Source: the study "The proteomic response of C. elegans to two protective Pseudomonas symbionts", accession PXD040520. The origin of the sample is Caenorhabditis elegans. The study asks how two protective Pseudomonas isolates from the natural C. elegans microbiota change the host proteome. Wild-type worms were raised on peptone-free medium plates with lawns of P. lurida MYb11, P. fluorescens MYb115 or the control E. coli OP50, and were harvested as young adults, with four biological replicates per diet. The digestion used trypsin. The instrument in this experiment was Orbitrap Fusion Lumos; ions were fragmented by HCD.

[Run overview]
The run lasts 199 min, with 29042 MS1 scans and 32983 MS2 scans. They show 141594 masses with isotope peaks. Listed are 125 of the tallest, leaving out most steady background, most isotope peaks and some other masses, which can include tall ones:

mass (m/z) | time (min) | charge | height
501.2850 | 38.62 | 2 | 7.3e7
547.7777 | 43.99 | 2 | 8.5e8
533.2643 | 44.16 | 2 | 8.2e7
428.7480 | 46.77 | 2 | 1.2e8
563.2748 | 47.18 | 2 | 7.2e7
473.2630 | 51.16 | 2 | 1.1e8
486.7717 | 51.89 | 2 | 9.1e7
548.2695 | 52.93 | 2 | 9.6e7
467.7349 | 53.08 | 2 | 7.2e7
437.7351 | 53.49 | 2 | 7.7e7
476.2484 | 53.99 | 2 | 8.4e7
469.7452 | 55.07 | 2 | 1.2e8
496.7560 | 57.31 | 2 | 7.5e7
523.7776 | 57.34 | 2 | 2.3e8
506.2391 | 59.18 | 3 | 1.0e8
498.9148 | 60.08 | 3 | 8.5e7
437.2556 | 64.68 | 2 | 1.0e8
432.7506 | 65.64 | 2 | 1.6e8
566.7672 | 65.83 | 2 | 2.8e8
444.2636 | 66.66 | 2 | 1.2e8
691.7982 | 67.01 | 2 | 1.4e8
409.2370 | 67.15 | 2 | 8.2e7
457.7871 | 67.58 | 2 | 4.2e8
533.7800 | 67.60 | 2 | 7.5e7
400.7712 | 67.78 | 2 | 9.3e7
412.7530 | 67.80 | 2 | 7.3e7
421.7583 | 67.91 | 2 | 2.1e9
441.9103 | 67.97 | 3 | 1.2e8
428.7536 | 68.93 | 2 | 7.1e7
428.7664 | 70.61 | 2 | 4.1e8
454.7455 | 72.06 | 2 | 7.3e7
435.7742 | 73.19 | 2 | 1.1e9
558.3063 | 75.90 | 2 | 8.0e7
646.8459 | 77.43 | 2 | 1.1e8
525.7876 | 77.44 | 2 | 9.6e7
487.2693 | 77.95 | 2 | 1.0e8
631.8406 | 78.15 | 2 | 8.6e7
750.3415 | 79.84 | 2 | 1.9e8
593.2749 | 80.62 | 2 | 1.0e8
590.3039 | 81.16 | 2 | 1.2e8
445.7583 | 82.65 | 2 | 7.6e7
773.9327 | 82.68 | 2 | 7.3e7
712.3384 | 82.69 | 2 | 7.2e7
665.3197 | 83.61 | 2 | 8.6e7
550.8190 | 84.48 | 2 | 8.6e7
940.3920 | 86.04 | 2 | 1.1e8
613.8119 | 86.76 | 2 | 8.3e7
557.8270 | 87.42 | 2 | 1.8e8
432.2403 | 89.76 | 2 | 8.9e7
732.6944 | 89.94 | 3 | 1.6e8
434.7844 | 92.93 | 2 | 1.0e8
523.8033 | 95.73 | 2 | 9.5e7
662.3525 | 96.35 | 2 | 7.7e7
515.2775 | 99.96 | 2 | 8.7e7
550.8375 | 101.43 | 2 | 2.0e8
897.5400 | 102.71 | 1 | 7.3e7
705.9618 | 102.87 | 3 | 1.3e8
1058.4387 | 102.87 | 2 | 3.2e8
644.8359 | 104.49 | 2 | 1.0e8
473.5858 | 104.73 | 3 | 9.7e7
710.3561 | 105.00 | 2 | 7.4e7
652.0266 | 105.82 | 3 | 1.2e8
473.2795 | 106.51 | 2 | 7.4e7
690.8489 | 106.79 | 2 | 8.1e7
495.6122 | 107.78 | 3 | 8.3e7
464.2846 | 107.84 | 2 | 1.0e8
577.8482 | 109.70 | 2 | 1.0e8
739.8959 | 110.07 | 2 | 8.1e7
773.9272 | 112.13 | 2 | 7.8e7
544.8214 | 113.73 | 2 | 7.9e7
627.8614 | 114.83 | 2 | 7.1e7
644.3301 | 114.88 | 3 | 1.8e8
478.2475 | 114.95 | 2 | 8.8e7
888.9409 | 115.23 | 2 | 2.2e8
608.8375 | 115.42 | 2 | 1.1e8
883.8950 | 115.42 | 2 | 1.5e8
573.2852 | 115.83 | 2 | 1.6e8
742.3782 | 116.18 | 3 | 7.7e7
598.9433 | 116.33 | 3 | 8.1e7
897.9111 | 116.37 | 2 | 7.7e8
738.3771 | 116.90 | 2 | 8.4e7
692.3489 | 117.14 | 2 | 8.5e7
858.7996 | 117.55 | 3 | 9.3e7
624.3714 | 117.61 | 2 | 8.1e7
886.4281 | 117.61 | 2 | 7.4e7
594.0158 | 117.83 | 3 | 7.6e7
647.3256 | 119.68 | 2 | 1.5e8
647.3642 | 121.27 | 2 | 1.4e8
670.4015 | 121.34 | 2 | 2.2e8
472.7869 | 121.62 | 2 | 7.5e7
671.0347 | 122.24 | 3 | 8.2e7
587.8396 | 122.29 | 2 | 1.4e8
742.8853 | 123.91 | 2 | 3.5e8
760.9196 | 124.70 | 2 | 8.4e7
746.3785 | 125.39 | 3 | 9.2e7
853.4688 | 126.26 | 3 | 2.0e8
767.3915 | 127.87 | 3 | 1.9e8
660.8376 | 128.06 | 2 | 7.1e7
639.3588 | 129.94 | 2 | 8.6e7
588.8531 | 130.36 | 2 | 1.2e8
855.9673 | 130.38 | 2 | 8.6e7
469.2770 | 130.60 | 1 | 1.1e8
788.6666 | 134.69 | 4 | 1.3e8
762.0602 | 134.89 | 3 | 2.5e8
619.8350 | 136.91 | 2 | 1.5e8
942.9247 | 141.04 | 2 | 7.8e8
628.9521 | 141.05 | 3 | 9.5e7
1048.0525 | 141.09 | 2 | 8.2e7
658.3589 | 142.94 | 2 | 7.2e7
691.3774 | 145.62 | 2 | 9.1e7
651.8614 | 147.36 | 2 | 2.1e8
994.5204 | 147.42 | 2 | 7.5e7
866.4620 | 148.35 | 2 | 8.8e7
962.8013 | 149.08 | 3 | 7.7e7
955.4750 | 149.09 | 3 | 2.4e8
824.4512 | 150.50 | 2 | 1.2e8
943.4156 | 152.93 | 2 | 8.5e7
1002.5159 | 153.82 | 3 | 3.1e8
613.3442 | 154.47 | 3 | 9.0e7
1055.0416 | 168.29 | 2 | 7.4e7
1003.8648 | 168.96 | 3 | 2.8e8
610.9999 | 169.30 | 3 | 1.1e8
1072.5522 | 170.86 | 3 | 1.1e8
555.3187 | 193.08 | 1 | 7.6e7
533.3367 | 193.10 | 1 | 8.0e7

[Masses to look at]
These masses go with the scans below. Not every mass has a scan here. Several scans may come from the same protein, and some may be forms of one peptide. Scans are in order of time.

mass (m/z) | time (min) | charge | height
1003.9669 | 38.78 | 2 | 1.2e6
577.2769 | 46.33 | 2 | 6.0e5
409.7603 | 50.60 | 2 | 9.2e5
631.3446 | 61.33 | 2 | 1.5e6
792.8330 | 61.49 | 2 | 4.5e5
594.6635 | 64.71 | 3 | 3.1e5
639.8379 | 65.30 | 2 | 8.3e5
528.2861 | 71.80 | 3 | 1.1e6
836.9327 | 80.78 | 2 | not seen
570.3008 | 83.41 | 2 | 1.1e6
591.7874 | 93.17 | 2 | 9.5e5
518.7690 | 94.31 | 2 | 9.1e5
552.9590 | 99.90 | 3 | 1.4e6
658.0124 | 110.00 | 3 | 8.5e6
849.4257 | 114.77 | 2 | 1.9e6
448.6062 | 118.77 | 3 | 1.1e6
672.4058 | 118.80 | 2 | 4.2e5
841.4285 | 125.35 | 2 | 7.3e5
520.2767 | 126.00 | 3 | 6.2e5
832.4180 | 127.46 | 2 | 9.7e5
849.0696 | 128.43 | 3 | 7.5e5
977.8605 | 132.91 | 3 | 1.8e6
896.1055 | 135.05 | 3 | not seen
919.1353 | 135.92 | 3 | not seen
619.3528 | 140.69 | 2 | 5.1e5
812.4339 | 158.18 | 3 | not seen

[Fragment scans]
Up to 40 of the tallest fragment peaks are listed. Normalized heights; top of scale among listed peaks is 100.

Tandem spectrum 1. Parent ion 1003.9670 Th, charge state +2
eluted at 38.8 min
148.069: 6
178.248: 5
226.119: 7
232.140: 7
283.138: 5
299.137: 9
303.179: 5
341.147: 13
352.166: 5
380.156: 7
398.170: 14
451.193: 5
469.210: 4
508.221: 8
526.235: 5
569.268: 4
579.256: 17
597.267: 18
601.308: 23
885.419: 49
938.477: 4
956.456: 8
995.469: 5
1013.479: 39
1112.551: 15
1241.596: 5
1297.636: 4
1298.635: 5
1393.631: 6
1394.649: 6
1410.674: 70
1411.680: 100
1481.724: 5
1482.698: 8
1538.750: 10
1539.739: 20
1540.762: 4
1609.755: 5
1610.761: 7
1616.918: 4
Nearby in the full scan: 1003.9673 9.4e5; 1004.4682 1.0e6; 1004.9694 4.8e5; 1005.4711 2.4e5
First choice: unidentified

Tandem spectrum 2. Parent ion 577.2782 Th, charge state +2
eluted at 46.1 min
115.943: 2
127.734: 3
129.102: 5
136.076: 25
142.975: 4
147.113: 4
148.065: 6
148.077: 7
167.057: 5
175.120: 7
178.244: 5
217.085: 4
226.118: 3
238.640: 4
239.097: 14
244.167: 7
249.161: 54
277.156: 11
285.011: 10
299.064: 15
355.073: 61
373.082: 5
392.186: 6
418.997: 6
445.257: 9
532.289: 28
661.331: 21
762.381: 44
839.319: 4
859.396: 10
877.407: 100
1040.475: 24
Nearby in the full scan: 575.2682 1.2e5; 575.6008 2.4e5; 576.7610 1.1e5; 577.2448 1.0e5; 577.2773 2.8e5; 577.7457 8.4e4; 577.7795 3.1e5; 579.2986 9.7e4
First choice: LYDTESGNVR
Chance of being right: 0.99
Protein: Iron-sulfur clusters transporter ABCB7, mitochondrial (abtm-1, G4SRS5)
Annotation:
115.943: 2 [?]
127.734: 3 [?]
129.102: 5 [?]
136.076: 25 [imm Y]
142.975: 4 [?]
147.113: 4 [?]
148.065: 6 [?]
148.077: 7 [?]
167.057: 5 [?]
175.120: 7 [y1]
178.244: 5 [?]
217.085: 4 [internal DT]
226.118: 3 [?]
238.640: 4 [?]
239.097: 14 [?]
244.167: 7 [?]
249.161: 54 [a2]
277.156: 11 [b2]
285.011: 10 [?]
299.064: 15 [?]
355.073: 61 [?]
373.082: 5 [?]
392.186: 6 [b3]
418.997: 6 [?]
445.257: 9 [y4]
532.289: 28 [y5]
661.331: 21 [y6]
762.381: 44 [y7]
839.319: 4 [?]
859.396: 10 [y8-H2O]
877.407: 100 [y8]
1040.475: 24 [y9]

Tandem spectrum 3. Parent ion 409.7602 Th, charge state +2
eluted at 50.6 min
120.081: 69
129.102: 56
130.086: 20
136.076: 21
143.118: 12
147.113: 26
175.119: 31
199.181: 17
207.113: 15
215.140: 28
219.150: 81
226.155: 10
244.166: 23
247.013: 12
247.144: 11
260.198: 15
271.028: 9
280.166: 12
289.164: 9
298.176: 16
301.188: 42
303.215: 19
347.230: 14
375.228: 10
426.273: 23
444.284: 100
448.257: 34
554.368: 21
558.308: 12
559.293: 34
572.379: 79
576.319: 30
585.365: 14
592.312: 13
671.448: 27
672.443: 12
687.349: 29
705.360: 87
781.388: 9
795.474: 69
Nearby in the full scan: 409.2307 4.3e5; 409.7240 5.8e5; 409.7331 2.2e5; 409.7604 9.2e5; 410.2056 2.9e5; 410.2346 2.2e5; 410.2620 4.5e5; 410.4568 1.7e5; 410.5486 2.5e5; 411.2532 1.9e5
First choice: FVKPSLK
Chance of being right: 0.99
Protein: Troponin I 2 (unc-27, Q9GYF1) (or a close relative)
Annotation:
120.081: 69 [imm F]
129.102: 56 [y1-H2O]
130.086: 20 [y1-NH3]
136.076: 21 [?]
143.118: 12 [?]
147.113: 26 [y1]
175.119: 31 [?]
199.181: 17 [?]
207.113: 15 [?]
215.140: 28 [?]
219.150: 81 [a2]
226.155: 10 [internal KP]
244.166: 23 [?]
247.013: 12 [?]
247.144: 11 [b2]
260.198: 15 [y2]
271.028: 9 [?]
280.166: 12 [b5^2]
289.164: 9 [?]
298.176: 16 [internal PSL]
301.188: 42 [?]
303.215: 19 [?]
347.230: 14 [y3]
375.228: 10 [?]
426.273: 23 [y4-H2O]
444.284: 100 [y4]
448.257: 34 [?]
554.368: 21 [y5-H2O]
558.308: 12 [?]
559.293: 34 [?]
572.379: 79 [y5]
576.319: 30 [?]
585.365: 14 [?]
592.312: 13 [?]
671.448: 27 [y6]
672.443: 12 [?]
687.349: 29 [?]
705.360: 87 [?]
781.388: 9 [?]
795.474: 69 [?]
Likely also present: IEQFGPK/2 at m/z 409.72, with y2 244.166, y3 301.188, y4 448.257, y5 576.319, y6 705.360

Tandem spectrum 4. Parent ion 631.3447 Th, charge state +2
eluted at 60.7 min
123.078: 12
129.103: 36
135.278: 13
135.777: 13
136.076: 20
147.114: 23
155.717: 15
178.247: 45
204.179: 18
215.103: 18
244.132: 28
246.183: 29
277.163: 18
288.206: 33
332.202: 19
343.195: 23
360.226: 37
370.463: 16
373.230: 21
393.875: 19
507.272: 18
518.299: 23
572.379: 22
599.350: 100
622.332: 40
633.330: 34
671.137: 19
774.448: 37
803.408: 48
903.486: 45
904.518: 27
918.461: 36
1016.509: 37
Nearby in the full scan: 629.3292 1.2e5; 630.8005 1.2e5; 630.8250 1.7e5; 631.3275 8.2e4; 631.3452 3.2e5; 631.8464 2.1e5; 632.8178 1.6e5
First choice: KDVM(ox)EAIVNVK
Chance of being right: 0.99
Protein: Troponin I 2 (unc-27, Q9GYF1)
Annotation:
123.078: 12 [?]
129.103: 36 [y1-H2O]
135.278: 13 [?]
135.777: 13 [?]
136.076: 20 [?]
147.114: 23 [y1]
155.717: 15 [?]
178.247: 45 [?]
204.179: 18 [?]
215.103: 18 [?]
244.132: 28 [b2]
246.183: 29 [y2]
277.163: 18 [?]
288.206: 33 [?]
332.202: 19 [?]
343.195: 23 [b3]
360.226: 37 [y3]
370.463: 16 [?]
373.230: 21 [?]
393.875: 19 [?]
507.272: 18 [?]
518.299: 23 [?]
572.379: 22 [y5]
599.350: 100 [precursor-CH4SO^2]
622.332: 40 [precursor-H2O^2]
633.330: 34 [?]
671.137: 19 [?]
774.448: 37 [?]
803.408: 48 [b7]
903.486: 45 [?]
904.518: 27 [?]
918.461: 36 [?]
1016.509: 37 [b9]

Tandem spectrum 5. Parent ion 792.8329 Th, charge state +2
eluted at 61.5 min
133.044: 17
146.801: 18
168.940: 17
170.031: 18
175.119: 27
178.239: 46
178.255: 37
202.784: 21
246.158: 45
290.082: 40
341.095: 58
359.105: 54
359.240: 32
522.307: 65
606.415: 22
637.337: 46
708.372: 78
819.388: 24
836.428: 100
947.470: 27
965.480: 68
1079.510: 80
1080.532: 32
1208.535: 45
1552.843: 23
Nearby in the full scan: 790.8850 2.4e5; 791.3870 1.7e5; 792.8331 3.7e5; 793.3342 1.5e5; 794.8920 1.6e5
First choice: ESC(cam)ENEQADYLAR
Chance of being right: 0.99
Protein: Transmembrane protein (CELE_F13D12.5, Q19393)
Annotation:
133.044: 17 [imm C(cam)]
146.801: 18 [?]
168.940: 17 [?]
170.031: 18 [?]
175.119: 27 [y1]
178.239: 46 [?]
178.255: 37 [?]
202.784: 21 [?]
246.158: 45 [y2]
290.082: 40 [internal C(cam)E]
341.095: 58 [?]
359.105: 54 [b3-H2O]
359.240: 32 [y3]
522.307: 65 [y4]
606.415: 22 [?]
637.337: 46 [y5]
708.372: 78 [y6]
819.388: 24 [?]
836.428: 100 [y7]
947.470: 27 [y8-H2O]
965.480: 68 [y8]
1079.510: 80 [y9]
1080.532: 32 [?]
1208.535: 45 [?]
1552.843: 23 [?]

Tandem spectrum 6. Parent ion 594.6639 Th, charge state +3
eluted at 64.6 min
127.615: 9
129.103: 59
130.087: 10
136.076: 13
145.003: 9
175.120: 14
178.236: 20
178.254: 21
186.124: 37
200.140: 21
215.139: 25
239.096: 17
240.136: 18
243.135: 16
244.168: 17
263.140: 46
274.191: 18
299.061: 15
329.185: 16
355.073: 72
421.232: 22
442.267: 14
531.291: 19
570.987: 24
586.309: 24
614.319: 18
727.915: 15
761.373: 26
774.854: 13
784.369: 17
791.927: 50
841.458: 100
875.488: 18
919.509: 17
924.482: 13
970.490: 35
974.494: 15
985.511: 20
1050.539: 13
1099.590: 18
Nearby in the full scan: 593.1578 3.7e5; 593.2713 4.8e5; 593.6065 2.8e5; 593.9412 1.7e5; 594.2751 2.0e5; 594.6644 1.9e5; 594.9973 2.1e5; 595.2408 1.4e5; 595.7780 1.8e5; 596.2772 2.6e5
First choice: AKEILEKEPNVQEVR
Chance of being right: 0.99
Protein: Serine/threonine-protein phosphatase 2A catalytic subunit (let-92, G5EGK8)
Annotation:
127.615: 9 [?]
129.103: 59 [?]
130.087: 10 [?]
136.076: 13 [?]
145.003: 9 [?]
175.120: 14 [y1]
178.236: 20 [?]
178.254: 21 [?]
186.124: 37 [?]
200.140: 21 [b2]
215.139: 25 [?]
239.096: 17 [?]
240.136: 18 [?]
243.135: 16 [?]
244.168: 17 [?]
263.140: 46 [?]
274.191: 18 [y2]
299.061: 15 [?]
329.185: 16 [b3]
355.073: 72 [?]
421.232: 22 [y7^2]
442.267: 14 [b4]
531.291: 19 [y4]
570.987: 24 [y14^3]
586.309: 24 [?]
614.319: 18 [y10^2]
727.915: 15 [?]
761.373: 26 [?]
774.854: 13 [?]
784.369: 17 [?]
791.927: 50 [y13^2]
841.458: 100 [y7]
875.488: 18 [?]
919.509: 17 [?]
924.482: 13 [?]
970.490: 35 [y8]
974.494: 15 [?]
985.511: 20 [?]
1050.539: 13 [?]
1099.590: 18 [?]

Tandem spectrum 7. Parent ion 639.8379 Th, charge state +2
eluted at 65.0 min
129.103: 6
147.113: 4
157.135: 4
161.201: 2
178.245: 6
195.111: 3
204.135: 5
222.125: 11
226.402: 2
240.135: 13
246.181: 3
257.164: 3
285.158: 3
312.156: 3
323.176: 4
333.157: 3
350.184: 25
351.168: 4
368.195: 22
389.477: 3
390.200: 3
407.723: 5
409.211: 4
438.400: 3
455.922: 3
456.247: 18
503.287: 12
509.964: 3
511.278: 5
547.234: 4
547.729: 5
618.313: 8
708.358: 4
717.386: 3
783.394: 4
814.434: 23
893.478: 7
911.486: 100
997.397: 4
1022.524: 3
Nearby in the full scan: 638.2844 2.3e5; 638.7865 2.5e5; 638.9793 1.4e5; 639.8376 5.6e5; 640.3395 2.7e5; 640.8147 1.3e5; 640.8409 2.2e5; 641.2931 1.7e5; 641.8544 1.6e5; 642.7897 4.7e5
First choice: (pyro)-QKQPPVDLGEGK
Chance of being right: 0.99
Protein: arginine kinase (argk-1, O45518)
Annotation:
129.103: 6 [y1-H2O]
147.113: 4 [y1]
157.135: 4 [?]
161.201: 2 [?]
178.245: 6 [?]
195.111: 3 [?]
204.135: 5 [y2]
222.125: 11 [b2-H2O]
226.402: 2 [?]
240.135: 13 [b2]
246.181: 3 [?]
257.164: 3 [internal KQ]
285.158: 3 [?]
312.156: 3 [internal PVD]
323.176: 4 [internal QPP]
333.157: 3 [?]
350.184: 25 [b3-H2O]
351.168: 4 [b3-NH3]
368.195: 22 [b3]
389.477: 3 [?]
390.200: 3 [y4]
407.723: 5 [y8^2]
409.211: 4 [internal PPVD]
438.400: 3 [?]
455.922: 3 [?]
456.247: 18 [y9^2]
503.287: 12 [y5]
509.964: 3 [?]
511.278: 5 [?]
547.234: 4 [?]
547.729: 5 [?]
618.313: 8 [y6]
708.358: 4 [?]
717.386: 3 [y7]
783.394: 4 [?]
814.434: 23 [y8]
893.478: 7 [y9-H2O]
911.486: 100 [y9]
997.397: 4 [?]
1022.524: 3 [y10-NH3]

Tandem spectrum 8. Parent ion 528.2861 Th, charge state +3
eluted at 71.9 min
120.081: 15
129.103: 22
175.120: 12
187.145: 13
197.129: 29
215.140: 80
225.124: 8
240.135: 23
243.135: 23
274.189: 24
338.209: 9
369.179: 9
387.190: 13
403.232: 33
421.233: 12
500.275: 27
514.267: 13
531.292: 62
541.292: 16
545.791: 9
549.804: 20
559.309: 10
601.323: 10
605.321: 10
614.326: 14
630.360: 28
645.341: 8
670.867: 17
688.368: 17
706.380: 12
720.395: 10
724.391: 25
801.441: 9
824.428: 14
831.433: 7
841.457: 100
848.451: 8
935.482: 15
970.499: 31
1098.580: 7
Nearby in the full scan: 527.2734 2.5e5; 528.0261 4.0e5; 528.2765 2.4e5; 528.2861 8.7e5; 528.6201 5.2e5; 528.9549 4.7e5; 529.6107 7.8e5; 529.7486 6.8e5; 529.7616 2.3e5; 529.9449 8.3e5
Relative to scan 6, the neutral mass is about 199.13 Da lighter. The peaks in common include that scan's y1, y2, y4, y7, y7^2, y8 and y10^2. Shifted by that mass: that scan's b4 to 243.135 (b2 here).
First choice: EILEKEPNVQEVR
Chance of being right: 0.99
Protein: Serine/threonine-protein phosphatase 2A catalytic subunit (let-92, G5EGK8)
Annotation:
120.081: 15 [?]
129.103: 22 [?]
175.120: 12 [y1]
187.145: 13 [?]
197.129: 29 [?]
215.140: 80 [a2]
225.124: 8 [b2-H2O]
240.135: 23 [?]
243.135: 23 [b2]
274.189: 24 [y2]
338.209: 9 [b3-H2O]
369.179: 9 [internal EKE-H2O]
387.190: 13 [internal EKE]
403.232: 33 [y3]
421.233: 12 [y7^2]
500.275: 27 [internal LEKE]
514.267: 13 [y4-NH3]
531.292: 62 [y4]
541.292: 16 [y9-NH3^2]
545.791: 9 [?]
549.804: 20 [y9^2]
559.309: 10 [?]
601.323: 10 [?]
605.321: 10 [y10-H2O^2]
614.326: 14 [y10^2]
630.360: 28 [y5]
645.341: 8 [?]
670.867: 17 [y11^2]
688.368: 17 [?]
706.380: 12 [?]
720.395: 10 [?]
724.391: 25 [b6-H2O]
801.441: 9 [?]
824.428: 14 [y7-NH3]
831.433: 7 [?]
841.457: 100 [y7]
848.451: 8 [?]
935.482: 15 [b8-H2O]
970.499: 31 [y8]
1098.580: 7 [?]

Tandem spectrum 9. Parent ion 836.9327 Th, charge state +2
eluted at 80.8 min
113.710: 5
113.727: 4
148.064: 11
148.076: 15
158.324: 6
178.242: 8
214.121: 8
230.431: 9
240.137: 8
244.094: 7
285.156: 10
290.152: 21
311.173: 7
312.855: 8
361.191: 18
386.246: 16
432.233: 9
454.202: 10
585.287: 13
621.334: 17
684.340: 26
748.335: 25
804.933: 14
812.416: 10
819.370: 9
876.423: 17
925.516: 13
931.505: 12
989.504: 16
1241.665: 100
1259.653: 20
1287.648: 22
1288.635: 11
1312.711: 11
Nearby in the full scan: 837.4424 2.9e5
First choice: EVNELVLKPAEEM(ox)R
Chance of being right: 0.90
Protein: Ubiquitin carboxyl-terminal hydrolase 14 (usp-14, Q17361)
Annotation:
113.710: 5 [?]
113.727: 4 [?]
148.064: 11 [?]
148.076: 15 [?]
158.324: 6 [?]
178.242: 8 [?]
214.121: 8 [?]
230.431: 9 [?]
240.137: 8 [?]
244.094: 7 [?]
285.156: 10 [?]
290.152: 21 [?]
311.173: 7 [?]
312.855: 8 [?]
361.191: 18 [?]
386.246: 16 [?]
432.233: 9 [?]
454.202: 10 [b4-H2O]
585.287: 13 [b5]
621.334: 17 [?]
684.340: 26 [?]
748.335: 25 [y6]
804.933: 14 [precursor-CH4SO^2]
812.416: 10 [?]
819.370: 9 [?]
876.423: 17 [y7]
925.516: 13 [y8-CH4SO]
931.505: 12 [?]
989.504: 16 [y8]
1241.665: 100 [?]
1259.653: 20 [?]
1287.648: 22 [?]
1288.635: 11 [?]
1312.711: 11 [y11-H2O]

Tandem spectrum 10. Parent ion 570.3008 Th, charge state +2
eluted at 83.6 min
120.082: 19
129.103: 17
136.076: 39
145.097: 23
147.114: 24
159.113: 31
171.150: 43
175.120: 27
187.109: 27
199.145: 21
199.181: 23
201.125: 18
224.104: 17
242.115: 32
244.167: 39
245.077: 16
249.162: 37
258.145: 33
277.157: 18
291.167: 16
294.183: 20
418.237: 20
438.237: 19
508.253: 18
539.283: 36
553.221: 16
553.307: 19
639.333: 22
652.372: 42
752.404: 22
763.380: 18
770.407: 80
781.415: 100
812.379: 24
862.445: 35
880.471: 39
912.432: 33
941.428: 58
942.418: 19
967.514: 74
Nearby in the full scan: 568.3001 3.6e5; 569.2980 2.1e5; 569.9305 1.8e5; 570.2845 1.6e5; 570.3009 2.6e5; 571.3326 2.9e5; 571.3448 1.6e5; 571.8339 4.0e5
First choice: ATSVEITFSGK
Chance of being right: 0.99
Protein: Arrestin C-terminal-like domain-containing protein (arrd-14, O17983)
Annotation:
120.082: 19 [imm F]
129.103: 17 [y1-H2O]
136.076: 39 [?]
145.097: 23 [a2]
147.114: 24 [y1]
159.113: 31 [?]
171.150: 43 [?]
175.120: 27 [?]
187.109: 27 [y2-NH3]
199.145: 21 [?]
199.181: 23 [?]
201.125: 18 [?]
224.104: 17 [?]
242.115: 32 [b3-H2O]
244.167: 39 [?]
245.077: 16 [?]
249.162: 37 [?]
258.145: 33 [?]
277.157: 18 [?]
291.167: 16 [y3]
294.183: 20 [?]
418.237: 20 [?]
438.237: 19 [y4]
508.253: 18 [?]
539.283: 36 [y5]
553.221: 16 [?]
553.307: 19 [?]
639.333: 22 [?]
652.372: 42 [y6]
752.404: 22 [?]
763.380: 18 [?]
770.407: 80 [?]
781.415: 100 [y7]
812.379: 24 [?]
862.445: 35 [?]
880.471: 39 [y8]
912.432: 33 [?]
941.428: 58 [?]
942.418: 19 [?]
967.514: 74 [y9]

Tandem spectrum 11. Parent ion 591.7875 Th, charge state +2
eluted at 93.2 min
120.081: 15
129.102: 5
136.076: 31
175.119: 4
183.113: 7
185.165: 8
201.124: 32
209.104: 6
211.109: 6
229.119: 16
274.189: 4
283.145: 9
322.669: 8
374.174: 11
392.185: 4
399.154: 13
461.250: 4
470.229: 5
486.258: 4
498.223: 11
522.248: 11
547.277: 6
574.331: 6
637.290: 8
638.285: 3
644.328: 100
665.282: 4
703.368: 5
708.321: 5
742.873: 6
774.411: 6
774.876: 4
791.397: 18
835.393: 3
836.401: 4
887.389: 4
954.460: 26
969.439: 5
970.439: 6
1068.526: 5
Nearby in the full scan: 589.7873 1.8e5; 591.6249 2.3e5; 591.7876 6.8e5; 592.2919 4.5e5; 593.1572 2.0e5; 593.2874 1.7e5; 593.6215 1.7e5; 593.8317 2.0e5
First choice: EVYFPGDEVK
Chance of being right: 0.90
Protein: Arrestin C-terminal-like domain-containing protein (arrd-14, O17983)
Annotation:
120.081: 15 [imm F]
129.102: 5 [y1-H2O]
136.076: 31 [imm Y]
175.119: 4 [?]
183.113: 7 [?]
185.165: 8 [?]
201.124: 32 [a2]
209.104: 6 [?]
211.109: 6 [b2-H2O]
229.119: 16 [b2]
274.189: 4 [?]
283.145: 9 [?]
322.669: 8 [y6^2]
374.174: 11 [b3-H2O]
392.185: 4 [b3]
399.154: 13 [internal PGDE]
461.250: 4 [?]
470.229: 5 [?]
486.258: 4 [?]
498.223: 11 [internal PGDEV]
522.248: 11 [?]
547.277: 6 [y5]
574.331: 6 [?]
637.290: 8 [?]
638.285: 3 [?]
644.328: 100 [y6]
665.282: 4 [?]
703.368: 5 [?]
708.321: 5 [?]
742.873: 6 [?]
774.411: 6 [?]
774.876: 4 [?]
791.397: 18 [y7]
835.393: 3 [?]
836.401: 4 [?]
887.389: 4 [?]
954.460: 26 [y8]
969.439: 5 [?]
970.439: 6 [?]
1068.526: 5 [?]

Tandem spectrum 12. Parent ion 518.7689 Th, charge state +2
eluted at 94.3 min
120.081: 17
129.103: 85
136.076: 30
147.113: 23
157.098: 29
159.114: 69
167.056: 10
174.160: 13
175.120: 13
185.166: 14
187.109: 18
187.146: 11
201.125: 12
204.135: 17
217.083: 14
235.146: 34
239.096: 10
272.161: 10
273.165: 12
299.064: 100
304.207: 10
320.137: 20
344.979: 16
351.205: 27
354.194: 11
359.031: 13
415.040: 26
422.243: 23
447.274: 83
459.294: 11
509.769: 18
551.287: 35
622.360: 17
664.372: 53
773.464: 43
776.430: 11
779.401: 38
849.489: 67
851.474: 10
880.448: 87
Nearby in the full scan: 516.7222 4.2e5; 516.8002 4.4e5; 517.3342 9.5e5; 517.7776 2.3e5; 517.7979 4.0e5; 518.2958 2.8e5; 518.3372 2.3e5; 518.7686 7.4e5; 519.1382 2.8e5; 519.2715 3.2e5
First choice: GVTDIEAFGK
Chance of being right: 0.99
Protein: Vacuolar protein sorting-associated protein 35 (F59G1.3, A1X3T7)
Annotation:
120.081: 17 [imm F]
129.103: 85 [a2]
136.076: 30 [?]
147.113: 23 [y1]
157.098: 29 [b2]
159.114: 69 [?]
167.056: 10 [?]
174.160: 13 [?]
175.120: 13 [?]
185.166: 14 [?]
187.109: 18 [y2-NH3]
187.146: 11 [?]
201.125: 12 [internal VT]
204.135: 17 [y2]
217.083: 14 [internal TD]
235.146: 34 [?]
239.096: 10 [?]
272.161: 10 [?]
273.165: 12 [?]
299.064: 100 [?]
304.207: 10 [?]
320.137: 20 [?]
344.979: 16 [?]
351.205: 27 [y3]
354.194: 11 [?]
359.031: 13 [?]
415.040: 26 [?]
422.243: 23 [y4]
447.274: 83 [?]
459.294: 11 [?]
509.769: 18 [precursor-H2O^2]
551.287: 35 [y5]
622.360: 17 [?]
664.372: 53 [y6]
773.464: 43 [?]
776.430: 11 [?]
779.401: 38 [y7]
849.489: 67 [?]
851.474: 10 [?]
880.448: 87 [y8]

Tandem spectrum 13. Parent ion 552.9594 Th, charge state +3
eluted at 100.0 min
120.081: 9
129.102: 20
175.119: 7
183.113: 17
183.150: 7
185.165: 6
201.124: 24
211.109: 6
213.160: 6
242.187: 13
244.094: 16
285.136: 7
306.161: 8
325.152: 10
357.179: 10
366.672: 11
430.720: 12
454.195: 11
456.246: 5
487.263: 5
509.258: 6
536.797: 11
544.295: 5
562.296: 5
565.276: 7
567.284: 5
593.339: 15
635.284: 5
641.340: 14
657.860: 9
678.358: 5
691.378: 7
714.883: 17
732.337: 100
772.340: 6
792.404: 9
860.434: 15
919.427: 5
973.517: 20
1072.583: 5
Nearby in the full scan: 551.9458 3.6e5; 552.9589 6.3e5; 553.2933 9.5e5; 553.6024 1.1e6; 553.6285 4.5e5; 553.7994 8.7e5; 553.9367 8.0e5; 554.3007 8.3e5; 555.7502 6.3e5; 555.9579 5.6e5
Against scan 9, this peptide measures about 15.99 Da lighter. Shifted by that mass: scan 9's y6 to 732.337, y7 to 860.434, y8 to 973.517.
First choice: EVNELVLKPAEEMR
Chance of being right: 0.99
Protein: Ubiquitin carboxyl-terminal hydrolase 14 (usp-14, Q17361)
Annotation:
120.081: 9 [?]
129.102: 20 [?]
175.119: 7 [y1]
183.113: 17 [?]
183.150: 7 [?]
185.165: 6 [internal LV-CO]
201.124: 24 [a2]
211.109: 6 [b2-H2O]
213.160: 6 [internal LV]
242.187: 13 [internal LK]
244.094: 16 [internal NE]
285.136: 7 [?]
306.161: 8 [y2]
325.152: 10 [b3-H2O]
357.179: 10 [internal NEL]
366.672: 11 [y6^2]
430.720: 12 [y7^2]
454.195: 11 [b4-H2O]
456.246: 5 [internal VNEL]
487.263: 5 [y8^2]
509.258: 6 [?]
536.797: 11 [y9^2]
544.295: 5 [?]
562.296: 5 [?]
565.276: 7 [?]
567.284: 5 [b5-H2O]
593.339: 15 [y10^2]
635.284: 5 [y5]
641.340: 14 [?]
657.860: 9 [y11^2]
678.358: 5 [?]
691.378: 7 [?]
714.883: 17 [y12^2]
732.337: 100 [y6]
772.340: 6 [?]
792.404: 9 [?]
860.434: 15 [y7]
919.427: 5 [?]
973.517: 20 [y8]
1072.583: 5 [y9]

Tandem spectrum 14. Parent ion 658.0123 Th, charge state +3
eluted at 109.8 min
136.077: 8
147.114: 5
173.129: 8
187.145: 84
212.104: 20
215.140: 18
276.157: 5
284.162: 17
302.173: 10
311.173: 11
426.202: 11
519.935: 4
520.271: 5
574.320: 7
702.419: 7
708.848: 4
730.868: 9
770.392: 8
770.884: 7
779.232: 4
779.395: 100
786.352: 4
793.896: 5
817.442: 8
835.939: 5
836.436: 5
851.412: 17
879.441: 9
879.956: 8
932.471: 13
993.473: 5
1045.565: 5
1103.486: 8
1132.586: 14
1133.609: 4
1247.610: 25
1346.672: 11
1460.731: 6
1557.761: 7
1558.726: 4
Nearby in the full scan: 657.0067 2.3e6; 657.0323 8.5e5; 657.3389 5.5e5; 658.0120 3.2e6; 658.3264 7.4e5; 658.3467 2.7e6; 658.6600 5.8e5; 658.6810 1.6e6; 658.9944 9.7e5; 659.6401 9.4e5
First choice: TISLPNVDSIDDKGQLEK
Chance of being right: 0.99
Protein: Troponin I 2 (unc-27, Q9GYF1)
Annotation:
136.077: 8 [?]
147.114: 5 [y1]
173.129: 8 [?]
187.145: 84 [a2]
212.104: 20 [internal PN]
215.140: 18 [b2]
276.157: 5 [y2]
284.162: 17 [b3-H2O]
302.173: 10 [b3]
311.173: 11 [internal PNV]
426.202: 11 [internal PNVD]
519.935: 4 [?]
520.271: 5 [?]
574.320: 7 [y5]
702.419: 7 [y6]
708.848: 4 [?]
730.868: 9 [y13^2]
770.392: 8 [y14-H2O^2]
770.884: 7 [y14-NH3^2]
779.232: 4 [?]
779.395: 100 [y14^2]
786.352: 4 [?]
793.896: 5 [?]
817.442: 8 [y7]
835.939: 5 [y15^2]
836.436: 5 [y15^2 isotope]
851.412: 17 [?]
879.441: 9 [y16^2]
879.956: 8 [?]
932.471: 13 [y8]
993.473: 5 [?]
1045.565: 5 [y9]
1103.486: 8 [?]
1132.586: 14 [y10]
1133.609: 4 [?]
1247.610: 25 [y11]
1346.672: 11 [y12]
1460.731: 6 [y13]
1557.761: 7 [y14]
1558.726: 4 [?]

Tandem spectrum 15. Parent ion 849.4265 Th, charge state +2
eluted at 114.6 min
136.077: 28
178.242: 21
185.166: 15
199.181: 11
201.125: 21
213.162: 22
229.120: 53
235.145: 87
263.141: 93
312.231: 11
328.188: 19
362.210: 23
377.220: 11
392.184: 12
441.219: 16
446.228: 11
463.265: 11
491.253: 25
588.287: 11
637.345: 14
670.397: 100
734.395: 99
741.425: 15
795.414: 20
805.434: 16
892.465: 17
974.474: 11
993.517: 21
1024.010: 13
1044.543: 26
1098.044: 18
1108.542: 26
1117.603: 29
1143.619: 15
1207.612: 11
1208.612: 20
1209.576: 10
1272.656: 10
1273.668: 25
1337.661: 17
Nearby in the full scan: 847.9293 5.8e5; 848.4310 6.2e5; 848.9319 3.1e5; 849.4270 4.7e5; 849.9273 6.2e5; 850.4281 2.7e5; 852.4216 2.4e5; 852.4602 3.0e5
First choice: YVVEVDTSAPPM(ox)VFK
Chance of being right: 0.98
Protein: Ubiquitin carboxyl-terminal hydrolase 14 (usp-14, Q17361)
Annotation:
136.077: 28 [imm Y]
178.242: 21 [?]
185.166: 15 [?]
199.181: 11 [?]
201.125: 21 [internal VE-CO]
213.162: 22 [?]
229.120: 53 [internal VE]
235.145: 87 [a2]
263.141: 93 [b2]
312.231: 11 [?]
328.188: 19 [internal VVE]
362.210: 23 [b3]
377.220: 11 [?]
392.184: 12 [?]
441.219: 16 [internal PPM(ox)V]
446.228: 11 [?]
463.265: 11 [?]
491.253: 25 [b4]
588.287: 11 [internal PPM(ox)VF]
637.345: 14 [y5]
670.397: 100 [y6-CH4SO]
734.395: 99 [y6]
741.425: 15 [?]
795.414: 20 [?]
805.434: 16 [y7]
892.465: 17 [y8]
974.474: 11 [?]
993.517: 21 [y9]
1024.010: 13 [?]
1044.543: 26 [y10-CH4SO]
1098.044: 18 [?]
1108.542: 26 [y10]
1117.603: 29 [?]
1143.619: 15 [y11-CH4SO]
1207.612: 11 [y11]
1208.612: 20 [?]
1209.576: 10 [?]
1272.656: 10 [y12-CH4SO]
1273.668: 25 [?]
1337.661: 17 [?]

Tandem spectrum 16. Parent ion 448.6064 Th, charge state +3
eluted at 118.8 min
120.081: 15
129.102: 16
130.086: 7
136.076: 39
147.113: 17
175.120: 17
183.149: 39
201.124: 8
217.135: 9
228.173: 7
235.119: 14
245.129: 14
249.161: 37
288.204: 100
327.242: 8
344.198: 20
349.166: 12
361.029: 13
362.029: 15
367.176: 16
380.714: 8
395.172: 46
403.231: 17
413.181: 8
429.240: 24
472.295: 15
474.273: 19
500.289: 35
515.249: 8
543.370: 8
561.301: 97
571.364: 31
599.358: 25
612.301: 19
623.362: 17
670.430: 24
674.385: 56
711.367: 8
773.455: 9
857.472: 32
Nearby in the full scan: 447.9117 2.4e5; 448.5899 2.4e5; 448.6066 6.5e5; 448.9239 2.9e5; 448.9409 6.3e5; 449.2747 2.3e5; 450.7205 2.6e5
First choice: VKVPFVLSADLR
Chance of being right: 0.99
Protein: Electron transfer flavoprotein subunit beta (etfb-1, Q9TXI4)
Annotation:
120.081: 15 [imm F]
129.102: 16 [?]
130.086: 7 [?]
136.076: 39 [?]
147.113: 17 [?]
175.120: 17 [y1]
183.149: 39 [?]
201.124: 8 [internal LS]
217.135: 9 [internal PF-CO]
228.173: 7 [b2]
235.119: 14 [?]
245.129: 14 [internal PF]
249.161: 37 [?]
288.204: 100 [y2]
327.242: 8 [b3]
344.198: 20 [internal VPF]
349.166: 12 [?]
361.029: 13 [?]
362.029: 15 [?]
367.176: 16 [?]
380.714: 8 [?]
395.172: 46 [?]
403.231: 17 [y3]
413.181: 8 [?]
429.240: 24 [?]
472.295: 15 [internal KVPF]
474.273: 19 [y4]
500.289: 35 [y9-H2O^2]
515.249: 8 [?]
543.370: 8 [a5]
561.301: 97 [y5]
571.364: 31 [b5]
599.358: 25 [?]
612.301: 19 [?]
623.362: 17 [?]
670.430: 24 [b6]
674.385: 56 [y6]
711.367: 8 [?]
773.455: 9 [y7]
857.472: 32 [?]

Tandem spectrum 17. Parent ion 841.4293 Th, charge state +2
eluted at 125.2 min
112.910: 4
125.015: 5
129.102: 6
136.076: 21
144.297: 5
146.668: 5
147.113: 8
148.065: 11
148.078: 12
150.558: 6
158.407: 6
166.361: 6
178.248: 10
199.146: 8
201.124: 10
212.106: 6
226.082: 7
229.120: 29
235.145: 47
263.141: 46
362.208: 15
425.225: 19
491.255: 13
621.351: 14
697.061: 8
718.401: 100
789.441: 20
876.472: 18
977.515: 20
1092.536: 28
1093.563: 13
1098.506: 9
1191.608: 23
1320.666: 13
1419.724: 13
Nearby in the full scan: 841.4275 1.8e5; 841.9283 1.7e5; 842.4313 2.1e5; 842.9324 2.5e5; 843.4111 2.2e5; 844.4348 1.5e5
Compared with scan 15, the neutral mass is about 15.99 Da lighter. Recurring here: scan 15's b2, b3 and b4. Moved by the same mass: that scan's y5 to 621.351, y6 to 718.401, y7 to 789.441, y8 to 876.472, y9 to 977.515.
First choice: YVVEVDTSAPPMVFK
Chance of being right: 0.98
Protein: Ubiquitin carboxyl-terminal hydrolase 14 (usp-14, Q17361)
Annotation:
112.910: 4 [?]
125.015: 5 [?]
129.102: 6 [y1-H2O]
136.076: 21 [imm Y]
144.297: 5 [?]
146.668: 5 [?]
147.113: 8 [y1]
148.065: 11 [?]
148.078: 12 [?]
150.558: 6 [?]
158.407: 6 [?]
166.361: 6 [?]
178.248: 10 [?]
199.146: 8 [internal VV]
201.124: 10 [internal VE-CO]
212.106: 6 [?]
226.082: 7 [?]
229.120: 29 [internal VE]
235.145: 47 [a2]
263.141: 46 [b2]
362.208: 15 [b3]
425.225: 19 [internal PPMV]
491.255: 13 [b4]
621.351: 14 [y5]
697.061: 8 [?]
718.401: 100 [y6]
789.441: 20 [y7]
876.472: 18 [y8]
977.515: 20 [y9]
1092.536: 28 [y10]
1093.563: 13 [?]
1098.506: 9 [?]
1191.608: 23 [y11]
1320.666: 13 [y12]
1419.724: 13 [y13]

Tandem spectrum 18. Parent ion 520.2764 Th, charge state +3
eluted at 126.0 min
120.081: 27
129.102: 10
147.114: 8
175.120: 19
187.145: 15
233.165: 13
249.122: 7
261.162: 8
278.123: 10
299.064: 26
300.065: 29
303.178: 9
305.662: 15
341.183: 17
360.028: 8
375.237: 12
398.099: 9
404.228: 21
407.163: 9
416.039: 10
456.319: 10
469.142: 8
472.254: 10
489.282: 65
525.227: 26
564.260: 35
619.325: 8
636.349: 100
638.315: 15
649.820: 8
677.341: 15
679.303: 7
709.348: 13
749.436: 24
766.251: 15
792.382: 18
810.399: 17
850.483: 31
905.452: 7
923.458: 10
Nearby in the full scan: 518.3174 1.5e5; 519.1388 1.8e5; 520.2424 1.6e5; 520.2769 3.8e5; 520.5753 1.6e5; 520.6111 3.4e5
First choice: LC(cam)HNLATLFNSLR
Chance of being right: 0.99
Protein: Ubiquitin carboxyl-terminal hydrolase 14 (usp-14, Q17361)
Annotation:
120.081: 27 [imm F]
129.102: 10 [?]
147.114: 8 [?]
175.120: 19 [y1]
187.145: 15 [?]
233.165: 13 [internal LF-CO]
249.122: 7 [?]
261.162: 8 [internal LF]
278.123: 10 [?]
299.064: 26 [?]
300.065: 29 [?]
303.178: 9 [?]
305.662: 15 [?]
341.183: 17 [?]
360.028: 8 [?]
375.237: 12 [y3]
398.099: 9 [?]
404.228: 21 [?]
407.163: 9 [?]
416.039: 10 [?]
456.319: 10 [?]
469.142: 8 [?]
472.254: 10 [y4-NH3]
489.282: 65 [y4]
525.227: 26 [b4]
564.260: 35 [?]
619.325: 8 [y5-NH3]
636.349: 100 [y5]
638.315: 15 [b5]
649.820: 8 [?]
677.341: 15 [?]
679.303: 7 [?]
709.348: 13 [b6]
749.436: 24 [y6]
766.251: 15 [?]
792.382: 18 [b7-H2O]
810.399: 17 [b7]
850.483: 31 [y7]
905.452: 7 [?]
923.458: 10 [?]

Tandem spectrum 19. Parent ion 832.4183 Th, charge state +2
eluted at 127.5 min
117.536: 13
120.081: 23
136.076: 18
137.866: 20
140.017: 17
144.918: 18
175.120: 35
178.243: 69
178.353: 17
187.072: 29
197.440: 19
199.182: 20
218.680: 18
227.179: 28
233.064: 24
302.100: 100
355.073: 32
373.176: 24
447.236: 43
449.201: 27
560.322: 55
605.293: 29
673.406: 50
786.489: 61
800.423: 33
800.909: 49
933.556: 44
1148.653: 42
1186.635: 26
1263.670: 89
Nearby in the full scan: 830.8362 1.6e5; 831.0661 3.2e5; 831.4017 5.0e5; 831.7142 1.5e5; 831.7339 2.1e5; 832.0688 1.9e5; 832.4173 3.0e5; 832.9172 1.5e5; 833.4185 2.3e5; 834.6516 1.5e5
First choice: ADDVDSQFLLLNSAR
Chance of being right: 0.99
Protein: Vacuolar protein sorting-associated protein 35 (F59G1.3, A1X3T7)
Annotation:
117.536: 13 [?]
120.081: 23 [imm F]
136.076: 18 [?]
137.866: 20 [?]
140.017: 17 [?]
144.918: 18 [?]
175.120: 35 [y1]
178.243: 69 [?]
178.353: 17 [?]
187.072: 29 [b2]
197.440: 19 [?]
199.182: 20 [internal LL-CO]
218.680: 18 [?]
227.179: 28 [internal LL]
233.064: 24 [?]
302.100: 100 [b3]
355.073: 32 [?]
373.176: 24 [?]
447.236: 43 [y4]
449.201: 27 [?]
560.322: 55 [y5]
605.293: 29 [?]
673.406: 50 [y6]
786.489: 61 [y7]
800.423: 33 [?]
800.909: 49 [?]
933.556: 44 [y8]
1148.653: 42 [y10]
1186.635: 26 [?]
1263.670: 89 [y11]

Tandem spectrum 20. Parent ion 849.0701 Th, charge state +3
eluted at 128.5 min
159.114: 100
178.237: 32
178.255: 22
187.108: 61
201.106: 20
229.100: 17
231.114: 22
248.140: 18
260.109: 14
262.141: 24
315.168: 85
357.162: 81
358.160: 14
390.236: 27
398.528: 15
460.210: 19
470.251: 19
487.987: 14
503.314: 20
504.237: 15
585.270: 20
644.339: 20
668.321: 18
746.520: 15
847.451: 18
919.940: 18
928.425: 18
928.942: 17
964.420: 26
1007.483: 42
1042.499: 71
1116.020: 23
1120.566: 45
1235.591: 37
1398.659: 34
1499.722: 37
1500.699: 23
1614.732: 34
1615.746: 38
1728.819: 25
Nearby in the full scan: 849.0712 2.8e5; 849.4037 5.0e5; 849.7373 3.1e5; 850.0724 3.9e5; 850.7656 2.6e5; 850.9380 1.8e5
First choice: SVQFPMQLDTYDLC(cam)SQELKDK
Chance of being right: 0.99
Protein: Ubiquitin carboxyl-terminal hydrolase 14 (usp-14, Q17361)
Annotation:
159.114: 100 [a2]
178.237: 32 [?]
178.255: 22 [?]
187.108: 61 [b2]
201.106: 20 [internal PM-CO]
229.100: 17 [internal PM]
231.114: 22 [?]
248.140: 18 [?]
260.109: 14 [?]
262.141: 24 [y2]
315.168: 85 [b3]
357.162: 81 [?]
358.160: 14 [?]
390.236: 27 [y3]
398.528: 15 [?]
460.210: 19 [?]
470.251: 19 [?]
487.987: 14 [?]
503.314: 20 [y4]
504.237: 15 [y8^2]
585.270: 20 [internal PMQLD]
644.339: 20 [?]
668.321: 18 [?]
746.520: 15 [?]
847.451: 18 [y7]
919.940: 18 [y15-NH3^2]
928.425: 18 [y15^2]
928.942: 17 [?]
964.420: 26 [?]
1007.483: 42 [y8]
1042.499: 71 [y17^2]
1116.020: 23 [y18^2]
1120.566: 45 [y9]
1235.591: 37 [y10]
1398.659: 34 [y11]
1499.722: 37 [y12]
1500.699: 23 [?]
1614.732: 34 [y13]
1615.746: 38 [y13 isotope]
1728.819: 25 [?]

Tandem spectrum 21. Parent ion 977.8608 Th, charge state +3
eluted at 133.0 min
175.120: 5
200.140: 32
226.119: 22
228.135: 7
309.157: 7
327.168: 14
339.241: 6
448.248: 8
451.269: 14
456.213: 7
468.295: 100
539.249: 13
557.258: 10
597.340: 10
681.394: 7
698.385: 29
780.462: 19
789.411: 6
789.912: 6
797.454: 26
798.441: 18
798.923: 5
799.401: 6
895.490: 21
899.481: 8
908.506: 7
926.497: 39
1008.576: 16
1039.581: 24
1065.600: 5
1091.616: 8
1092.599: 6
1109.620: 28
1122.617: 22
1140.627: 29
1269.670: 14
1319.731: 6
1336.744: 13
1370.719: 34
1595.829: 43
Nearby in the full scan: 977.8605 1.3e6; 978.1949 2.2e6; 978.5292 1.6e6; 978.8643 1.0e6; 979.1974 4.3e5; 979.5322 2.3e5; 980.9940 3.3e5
First choice: NIPIKDLNVDITPQTETLEVTEPPVR
Chance of being right: 0.99
Protein: Electron transfer flavoprotein subunit beta (etfb-1, Q9TXI4)
Annotation:
175.120: 5 [y1]
200.140: 32 [a2]
226.119: 22 [internal PQ]
228.135: 7 [b2]
309.157: 7 [internal TPQ-H2O]
327.168: 14 [internal TPQ]
339.241: 6 [internal PIK]
448.248: 8 [?]
451.269: 14 [y4-NH3]
456.213: 7 [internal PQTE]
468.295: 100 [y4]
539.249: 13 [?]
557.258: 10 [internal PQTET]
597.340: 10 [y5]
681.394: 7 [b6]
698.385: 29 [y6]
780.462: 19 [?]
789.411: 6 [y14-H2O^2]
789.912: 6 [y14-NH3^2]
797.454: 26 [y7]
798.441: 18 [?]
798.923: 5 [?]
799.401: 6 [?]
895.490: 21 [?]
899.481: 8 [?]
908.506: 7 [?]
926.497: 39 [y8]
1008.576: 16 [?]
1039.581: 24 [y9]
1065.600: 5 [?]
1091.616: 8 [?]
1092.599: 6 [?]
1109.620: 28 [?]
1122.617: 22 [b10]
1140.627: 29 [y10]
1269.670: 14 [y11]
1319.731: 6 [b12-NH3]
1336.744: 13 [b12]
1370.719: 34 [y12]
1595.829: 43 [y14]

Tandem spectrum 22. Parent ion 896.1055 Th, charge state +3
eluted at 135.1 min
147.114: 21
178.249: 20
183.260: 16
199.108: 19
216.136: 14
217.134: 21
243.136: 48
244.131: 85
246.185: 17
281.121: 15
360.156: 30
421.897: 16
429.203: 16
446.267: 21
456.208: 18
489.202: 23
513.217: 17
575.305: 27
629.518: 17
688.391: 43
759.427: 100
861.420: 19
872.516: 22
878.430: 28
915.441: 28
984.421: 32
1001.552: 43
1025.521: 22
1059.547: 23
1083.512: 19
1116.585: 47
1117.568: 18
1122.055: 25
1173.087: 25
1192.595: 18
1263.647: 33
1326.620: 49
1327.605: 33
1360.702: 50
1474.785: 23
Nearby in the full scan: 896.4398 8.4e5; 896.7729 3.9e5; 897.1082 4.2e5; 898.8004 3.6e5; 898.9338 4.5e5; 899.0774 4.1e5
First choice: SGVVTEGVQHSMNPFDEIALEEAVK
Chance of being right: 0.99
Protein: Electron transfer flavoprotein subunit beta (etfb-1, Q9TXI4)
Annotation:
147.114: 21 [y1]
178.249: 20 [?]
183.260: 16 [?]
199.108: 19 [?]
216.136: 14 [a3]
217.134: 21 [?]
243.136: 48 [internal EI]
244.131: 85 [b3]
246.185: 17 [y2]
281.121: 15 [?]
360.156: 30 [internal PFD]
421.897: 16 [?]
429.203: 16 [internal DEIA]
446.267: 21 [y4]
456.208: 18 [?]
489.202: 23 [internal PFDE]
513.217: 17 [?]
575.305: 27 [y5]
629.518: 17 [?]
688.391: 43 [y6]
759.427: 100 [y7]
861.420: 19 [?]
872.516: 22 [y8]
878.430: 28 [?]
915.441: 28 [y16^2]
984.421: 32 [?]
1001.552: 43 [y9]
1025.521: 22 [?]
1059.547: 23 [?]
1083.512: 19 [?]
1116.585: 47 [y10]
1117.568: 18 [?]
1122.055: 25 [y20^2]
1173.087: 25 [?]
1192.595: 18 [?]
1263.647: 33 [y11]
1326.620: 49 [b13]
1327.605: 33 [?]
1360.702: 50 [y12]
1474.785: 23 [?]

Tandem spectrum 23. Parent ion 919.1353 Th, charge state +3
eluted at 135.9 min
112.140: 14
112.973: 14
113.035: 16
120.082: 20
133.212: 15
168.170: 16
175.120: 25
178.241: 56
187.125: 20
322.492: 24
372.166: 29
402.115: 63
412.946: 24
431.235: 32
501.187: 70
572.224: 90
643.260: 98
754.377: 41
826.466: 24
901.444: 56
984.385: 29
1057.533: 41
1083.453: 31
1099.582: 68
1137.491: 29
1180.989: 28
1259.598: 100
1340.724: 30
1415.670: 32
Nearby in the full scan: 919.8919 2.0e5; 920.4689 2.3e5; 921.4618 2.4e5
First choice: RIENSLLSGELQGVSN(deam)GVFYETSVR
Chance of being right: 0.90
Protein: Transmembrane protein (CELE_F13D12.5, Q19393)
Annotation:
112.140: 14 [?]
112.973: 14 [?]
113.035: 16 [?]
120.082: 20 [imm F]
133.212: 15 [?]
168.170: 16 [?]
175.120: 25 [y1]
178.241: 56 [?]
187.125: 20 [?]
322.492: 24 [?]
372.166: 29 [?]
402.115: 63 [?]
412.946: 24 [?]
431.235: 32 [?]
501.187: 70 [?]
572.224: 90 [?]
643.260: 98 [?]
754.377: 41 [y6]
826.466: 24 [?]
901.444: 56 [y7]
984.385: 29 [?]
1057.533: 41 [y9]
1083.453: 31 [?]
1099.582: 68 [b10]
1137.491: 29 [?]
1180.989: 28 [?]
1259.598: 100 [y11]
1340.724: 30 [b12]
1415.670: 32 [y13]

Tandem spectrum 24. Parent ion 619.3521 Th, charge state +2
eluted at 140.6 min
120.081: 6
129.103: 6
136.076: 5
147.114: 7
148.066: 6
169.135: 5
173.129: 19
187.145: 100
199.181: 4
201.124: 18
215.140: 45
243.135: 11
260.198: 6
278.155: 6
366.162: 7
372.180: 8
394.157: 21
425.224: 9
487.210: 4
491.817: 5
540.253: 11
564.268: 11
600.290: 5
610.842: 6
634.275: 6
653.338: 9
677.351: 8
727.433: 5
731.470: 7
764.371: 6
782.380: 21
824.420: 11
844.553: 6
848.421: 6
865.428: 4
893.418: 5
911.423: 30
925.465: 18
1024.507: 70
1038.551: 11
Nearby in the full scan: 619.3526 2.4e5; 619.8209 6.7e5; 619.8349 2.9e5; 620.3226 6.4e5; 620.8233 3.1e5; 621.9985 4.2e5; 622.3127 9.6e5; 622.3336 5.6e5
First choice: C(pyrocam)LHLTVGTLLK
Chance of being right: 0.40
Protein: Vacuolar protein sorting-associated protein 35 (F59G1.3, A1X3T7), if the peptide is right
Annotation:
120.081: 6 [?]
129.103: 6 [y1-H2O]
136.076: 5 [?]
147.114: 7 [y1]
148.066: 6 [?]
169.135: 5 [?]
173.129: 19 [?]
187.145: 100 [?]
199.181: 4 [?]
201.124: 18 [?]
215.140: 45 [?]
243.135: 11 [?]
260.198: 6 [y2]
278.155: 6 [?]
366.162: 7 [a3]
372.180: 8 [?]
394.157: 21 [b3]
425.224: 9 [?]
487.210: 4 [?]
491.817: 5 [?]
540.253: 11 [?]
564.268: 11 [?]
600.290: 5 [?]
610.842: 6 [precursor-NH3^2]
634.275: 6 [?]
653.338: 9 [?]
677.351: 8 [?]
727.433: 5 [?]
731.470: 7 [y7]
764.371: 6 [?]
782.380: 21 [?]
824.420: 11 [?]
844.553: 6 [y8]
848.421: 6 [?]
865.428: 4 [b8]
893.418: 5 [?]
911.423: 30 [?]
925.465: 18 [?]
1024.507: 70 [?]
1038.551: 11 [?]

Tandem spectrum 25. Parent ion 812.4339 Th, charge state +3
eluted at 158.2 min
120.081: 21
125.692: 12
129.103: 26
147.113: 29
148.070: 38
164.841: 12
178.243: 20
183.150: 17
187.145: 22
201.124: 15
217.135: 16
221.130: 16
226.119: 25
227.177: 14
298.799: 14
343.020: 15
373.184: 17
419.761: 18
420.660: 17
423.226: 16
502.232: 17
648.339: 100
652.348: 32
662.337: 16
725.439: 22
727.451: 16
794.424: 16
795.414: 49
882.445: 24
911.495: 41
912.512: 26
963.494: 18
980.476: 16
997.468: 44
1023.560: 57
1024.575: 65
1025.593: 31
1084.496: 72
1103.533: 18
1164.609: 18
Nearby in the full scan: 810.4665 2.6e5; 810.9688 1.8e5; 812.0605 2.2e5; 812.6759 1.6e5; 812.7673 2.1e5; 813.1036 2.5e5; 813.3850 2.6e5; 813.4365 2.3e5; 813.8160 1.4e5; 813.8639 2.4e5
First choice: GEPIKPFAAILTLSDSFPQFEK
Chance of being right: 0.90
Protein: Ubiquitin carboxyl-terminal hydrolase 14 (usp-14, Q17361)
Annotation:
120.081: 21 [imm F]
125.692: 12 [?]
129.103: 26 [y1-H2O]
147.113: 29 [y1]
148.070: 38 [?]
164.841: 12 [?]
178.243: 20 [?]
183.150: 17 [?]
187.145: 22 [?]
201.124: 15 [internal LS]
217.135: 16 [?]
221.130: 16 [?]
226.119: 25 [internal PQ]
227.177: 14 [internal IL]
298.799: 14 [?]
343.020: 15 [?]
373.184: 17 [?]
419.761: 18 [?]
420.660: 17 [?]
423.226: 16 [y3]
502.232: 17 [internal PQFE]
648.339: 100 [y5]
652.348: 32 [?]
662.337: 16 [?]
725.439: 22 [?]
727.451: 16 [?]
794.424: 16 [?]
795.414: 49 [y6]
882.445: 24 [y7]
911.495: 41 [b9]
912.512: 26 [?]
963.494: 18 [?]
980.476: 16 [?]
997.468: 44 [y8]
1023.560: 57 [?]
1024.575: 65 [b10]
1025.593: 31 [?]
1084.496: 72 [y9]
1103.533: 18 [?]
1164.609: 18 [?]

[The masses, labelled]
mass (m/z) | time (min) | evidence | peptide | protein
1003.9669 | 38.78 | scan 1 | not assigned | -
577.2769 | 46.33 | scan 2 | LYDTESGNVR | abtm-1
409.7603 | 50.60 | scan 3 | FVKPSLK | unc-27 (or a close relative)
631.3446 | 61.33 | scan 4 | KDVM(ox)EAIVNVK | unc-27
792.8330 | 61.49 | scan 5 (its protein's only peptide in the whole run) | ESC(cam)ENEQADYLAR | Transmembrane protein (Q19393) (rests on one peptide)
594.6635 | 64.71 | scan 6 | AKEILEKEPNVQEVR | let-92
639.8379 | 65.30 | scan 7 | (pyro)-QKQPPVDLGEGK | argk-1
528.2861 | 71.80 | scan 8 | EILEKEPNVQEVR | let-92
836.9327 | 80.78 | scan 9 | EVNELVLKPAEEM(ox)R | usp-14
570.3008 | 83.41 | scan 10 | ATSVEITFSGK | arrd-14
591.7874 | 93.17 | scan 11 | EVYFPGDEVK | arrd-14
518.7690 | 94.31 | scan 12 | GVTDIEAFGK | F59G1.3
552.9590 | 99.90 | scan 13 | EVNELVLKPAEEMR | usp-14
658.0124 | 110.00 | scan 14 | TISLPNVDSIDDKGQLEK | unc-27
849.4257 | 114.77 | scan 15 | YVVEVDTSAPPM(ox)VFK | usp-14
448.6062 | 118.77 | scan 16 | VKVPFVLSADLR | etfb-1
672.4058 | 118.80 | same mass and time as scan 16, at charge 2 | VKVPFVLSADLR | etfb-1
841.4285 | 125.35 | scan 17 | YVVEVDTSAPPMVFK | usp-14
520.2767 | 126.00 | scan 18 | LC(cam)HNLATLFNSLR | usp-14
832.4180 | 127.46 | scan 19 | ADDVDSQFLLLNSAR | F59G1.3
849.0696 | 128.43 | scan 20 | SVQFPMQLDTYDLC(cam)SQELKDK | usp-14
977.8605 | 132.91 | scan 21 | NIPIKDLNVDITPQTETLEVTEPPVR | etfb-1
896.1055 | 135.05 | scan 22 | SGVVTEGVQHSMNPFDEIALEEAVK | etfb-1
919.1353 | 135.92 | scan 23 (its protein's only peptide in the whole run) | RIENSLLSGELQGVSN(deam)GVFYETSVR | Transmembrane protein (Q19393) (rests on one peptide)
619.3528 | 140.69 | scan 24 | C(pyrocam)LHLTVGTLLK (only a guess) | F59G1.3, if the peptide is right
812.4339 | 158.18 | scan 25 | GEPIKPFAAILTLSDSFPQFEK | usp-14

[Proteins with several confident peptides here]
- Scans 3, 4 and 14: 3 peptides of Troponin I 2 (unc-27, Q9GYF1). These scans cover residues 80-97, 141-147 and 179-189 of its 242 residues. 1 of the peptides could also come from a close relative.
- Scans 5 and 23: 2 peptides of Transmembrane protein (CELE_F13D12.5, Q19393). These scans cover residues 241-265 and 324-336 of its 421 residues.
- Scans 6 and 8: 2 peptides of Serine/threonine-protein phosphatase 2A catalytic subunit (let-92, G5EGK8). These scans cover residues 44-58 of its 318 residues.
- Scans 9, 13, 15, 17, 18, 20 and 25: 5 peptides of Ubiquitin carboxyl-terminal hydrolase 14 (usp-14, Q17361). These scans cover residues 13-27, 122-135, 143-155, 165-186 and 316-336 of its 489 residues.
- Scans 10 and 11: 2 peptides of Arrestin C-terminal-like domain-containing protein (arrd-14, O17983). These scans cover residues 15-24 and 37-47 of its 356 residues.
- Scans 12 and 19: 2 peptides of Vacuolar protein sorting-associated protein 35 (F59G1.3, A1X3T7). These scans cover residues 406-415 and 522-536 of its 826 residues. Scan 24 may belong here too.
- Scans 16, 21 and 22: 3 peptides of Electron transfer flavoprotein subunit beta (etfb-1, Q9TXI4). These scans cover residues 24-48, 173-184 and 206-231 of its 255 residues.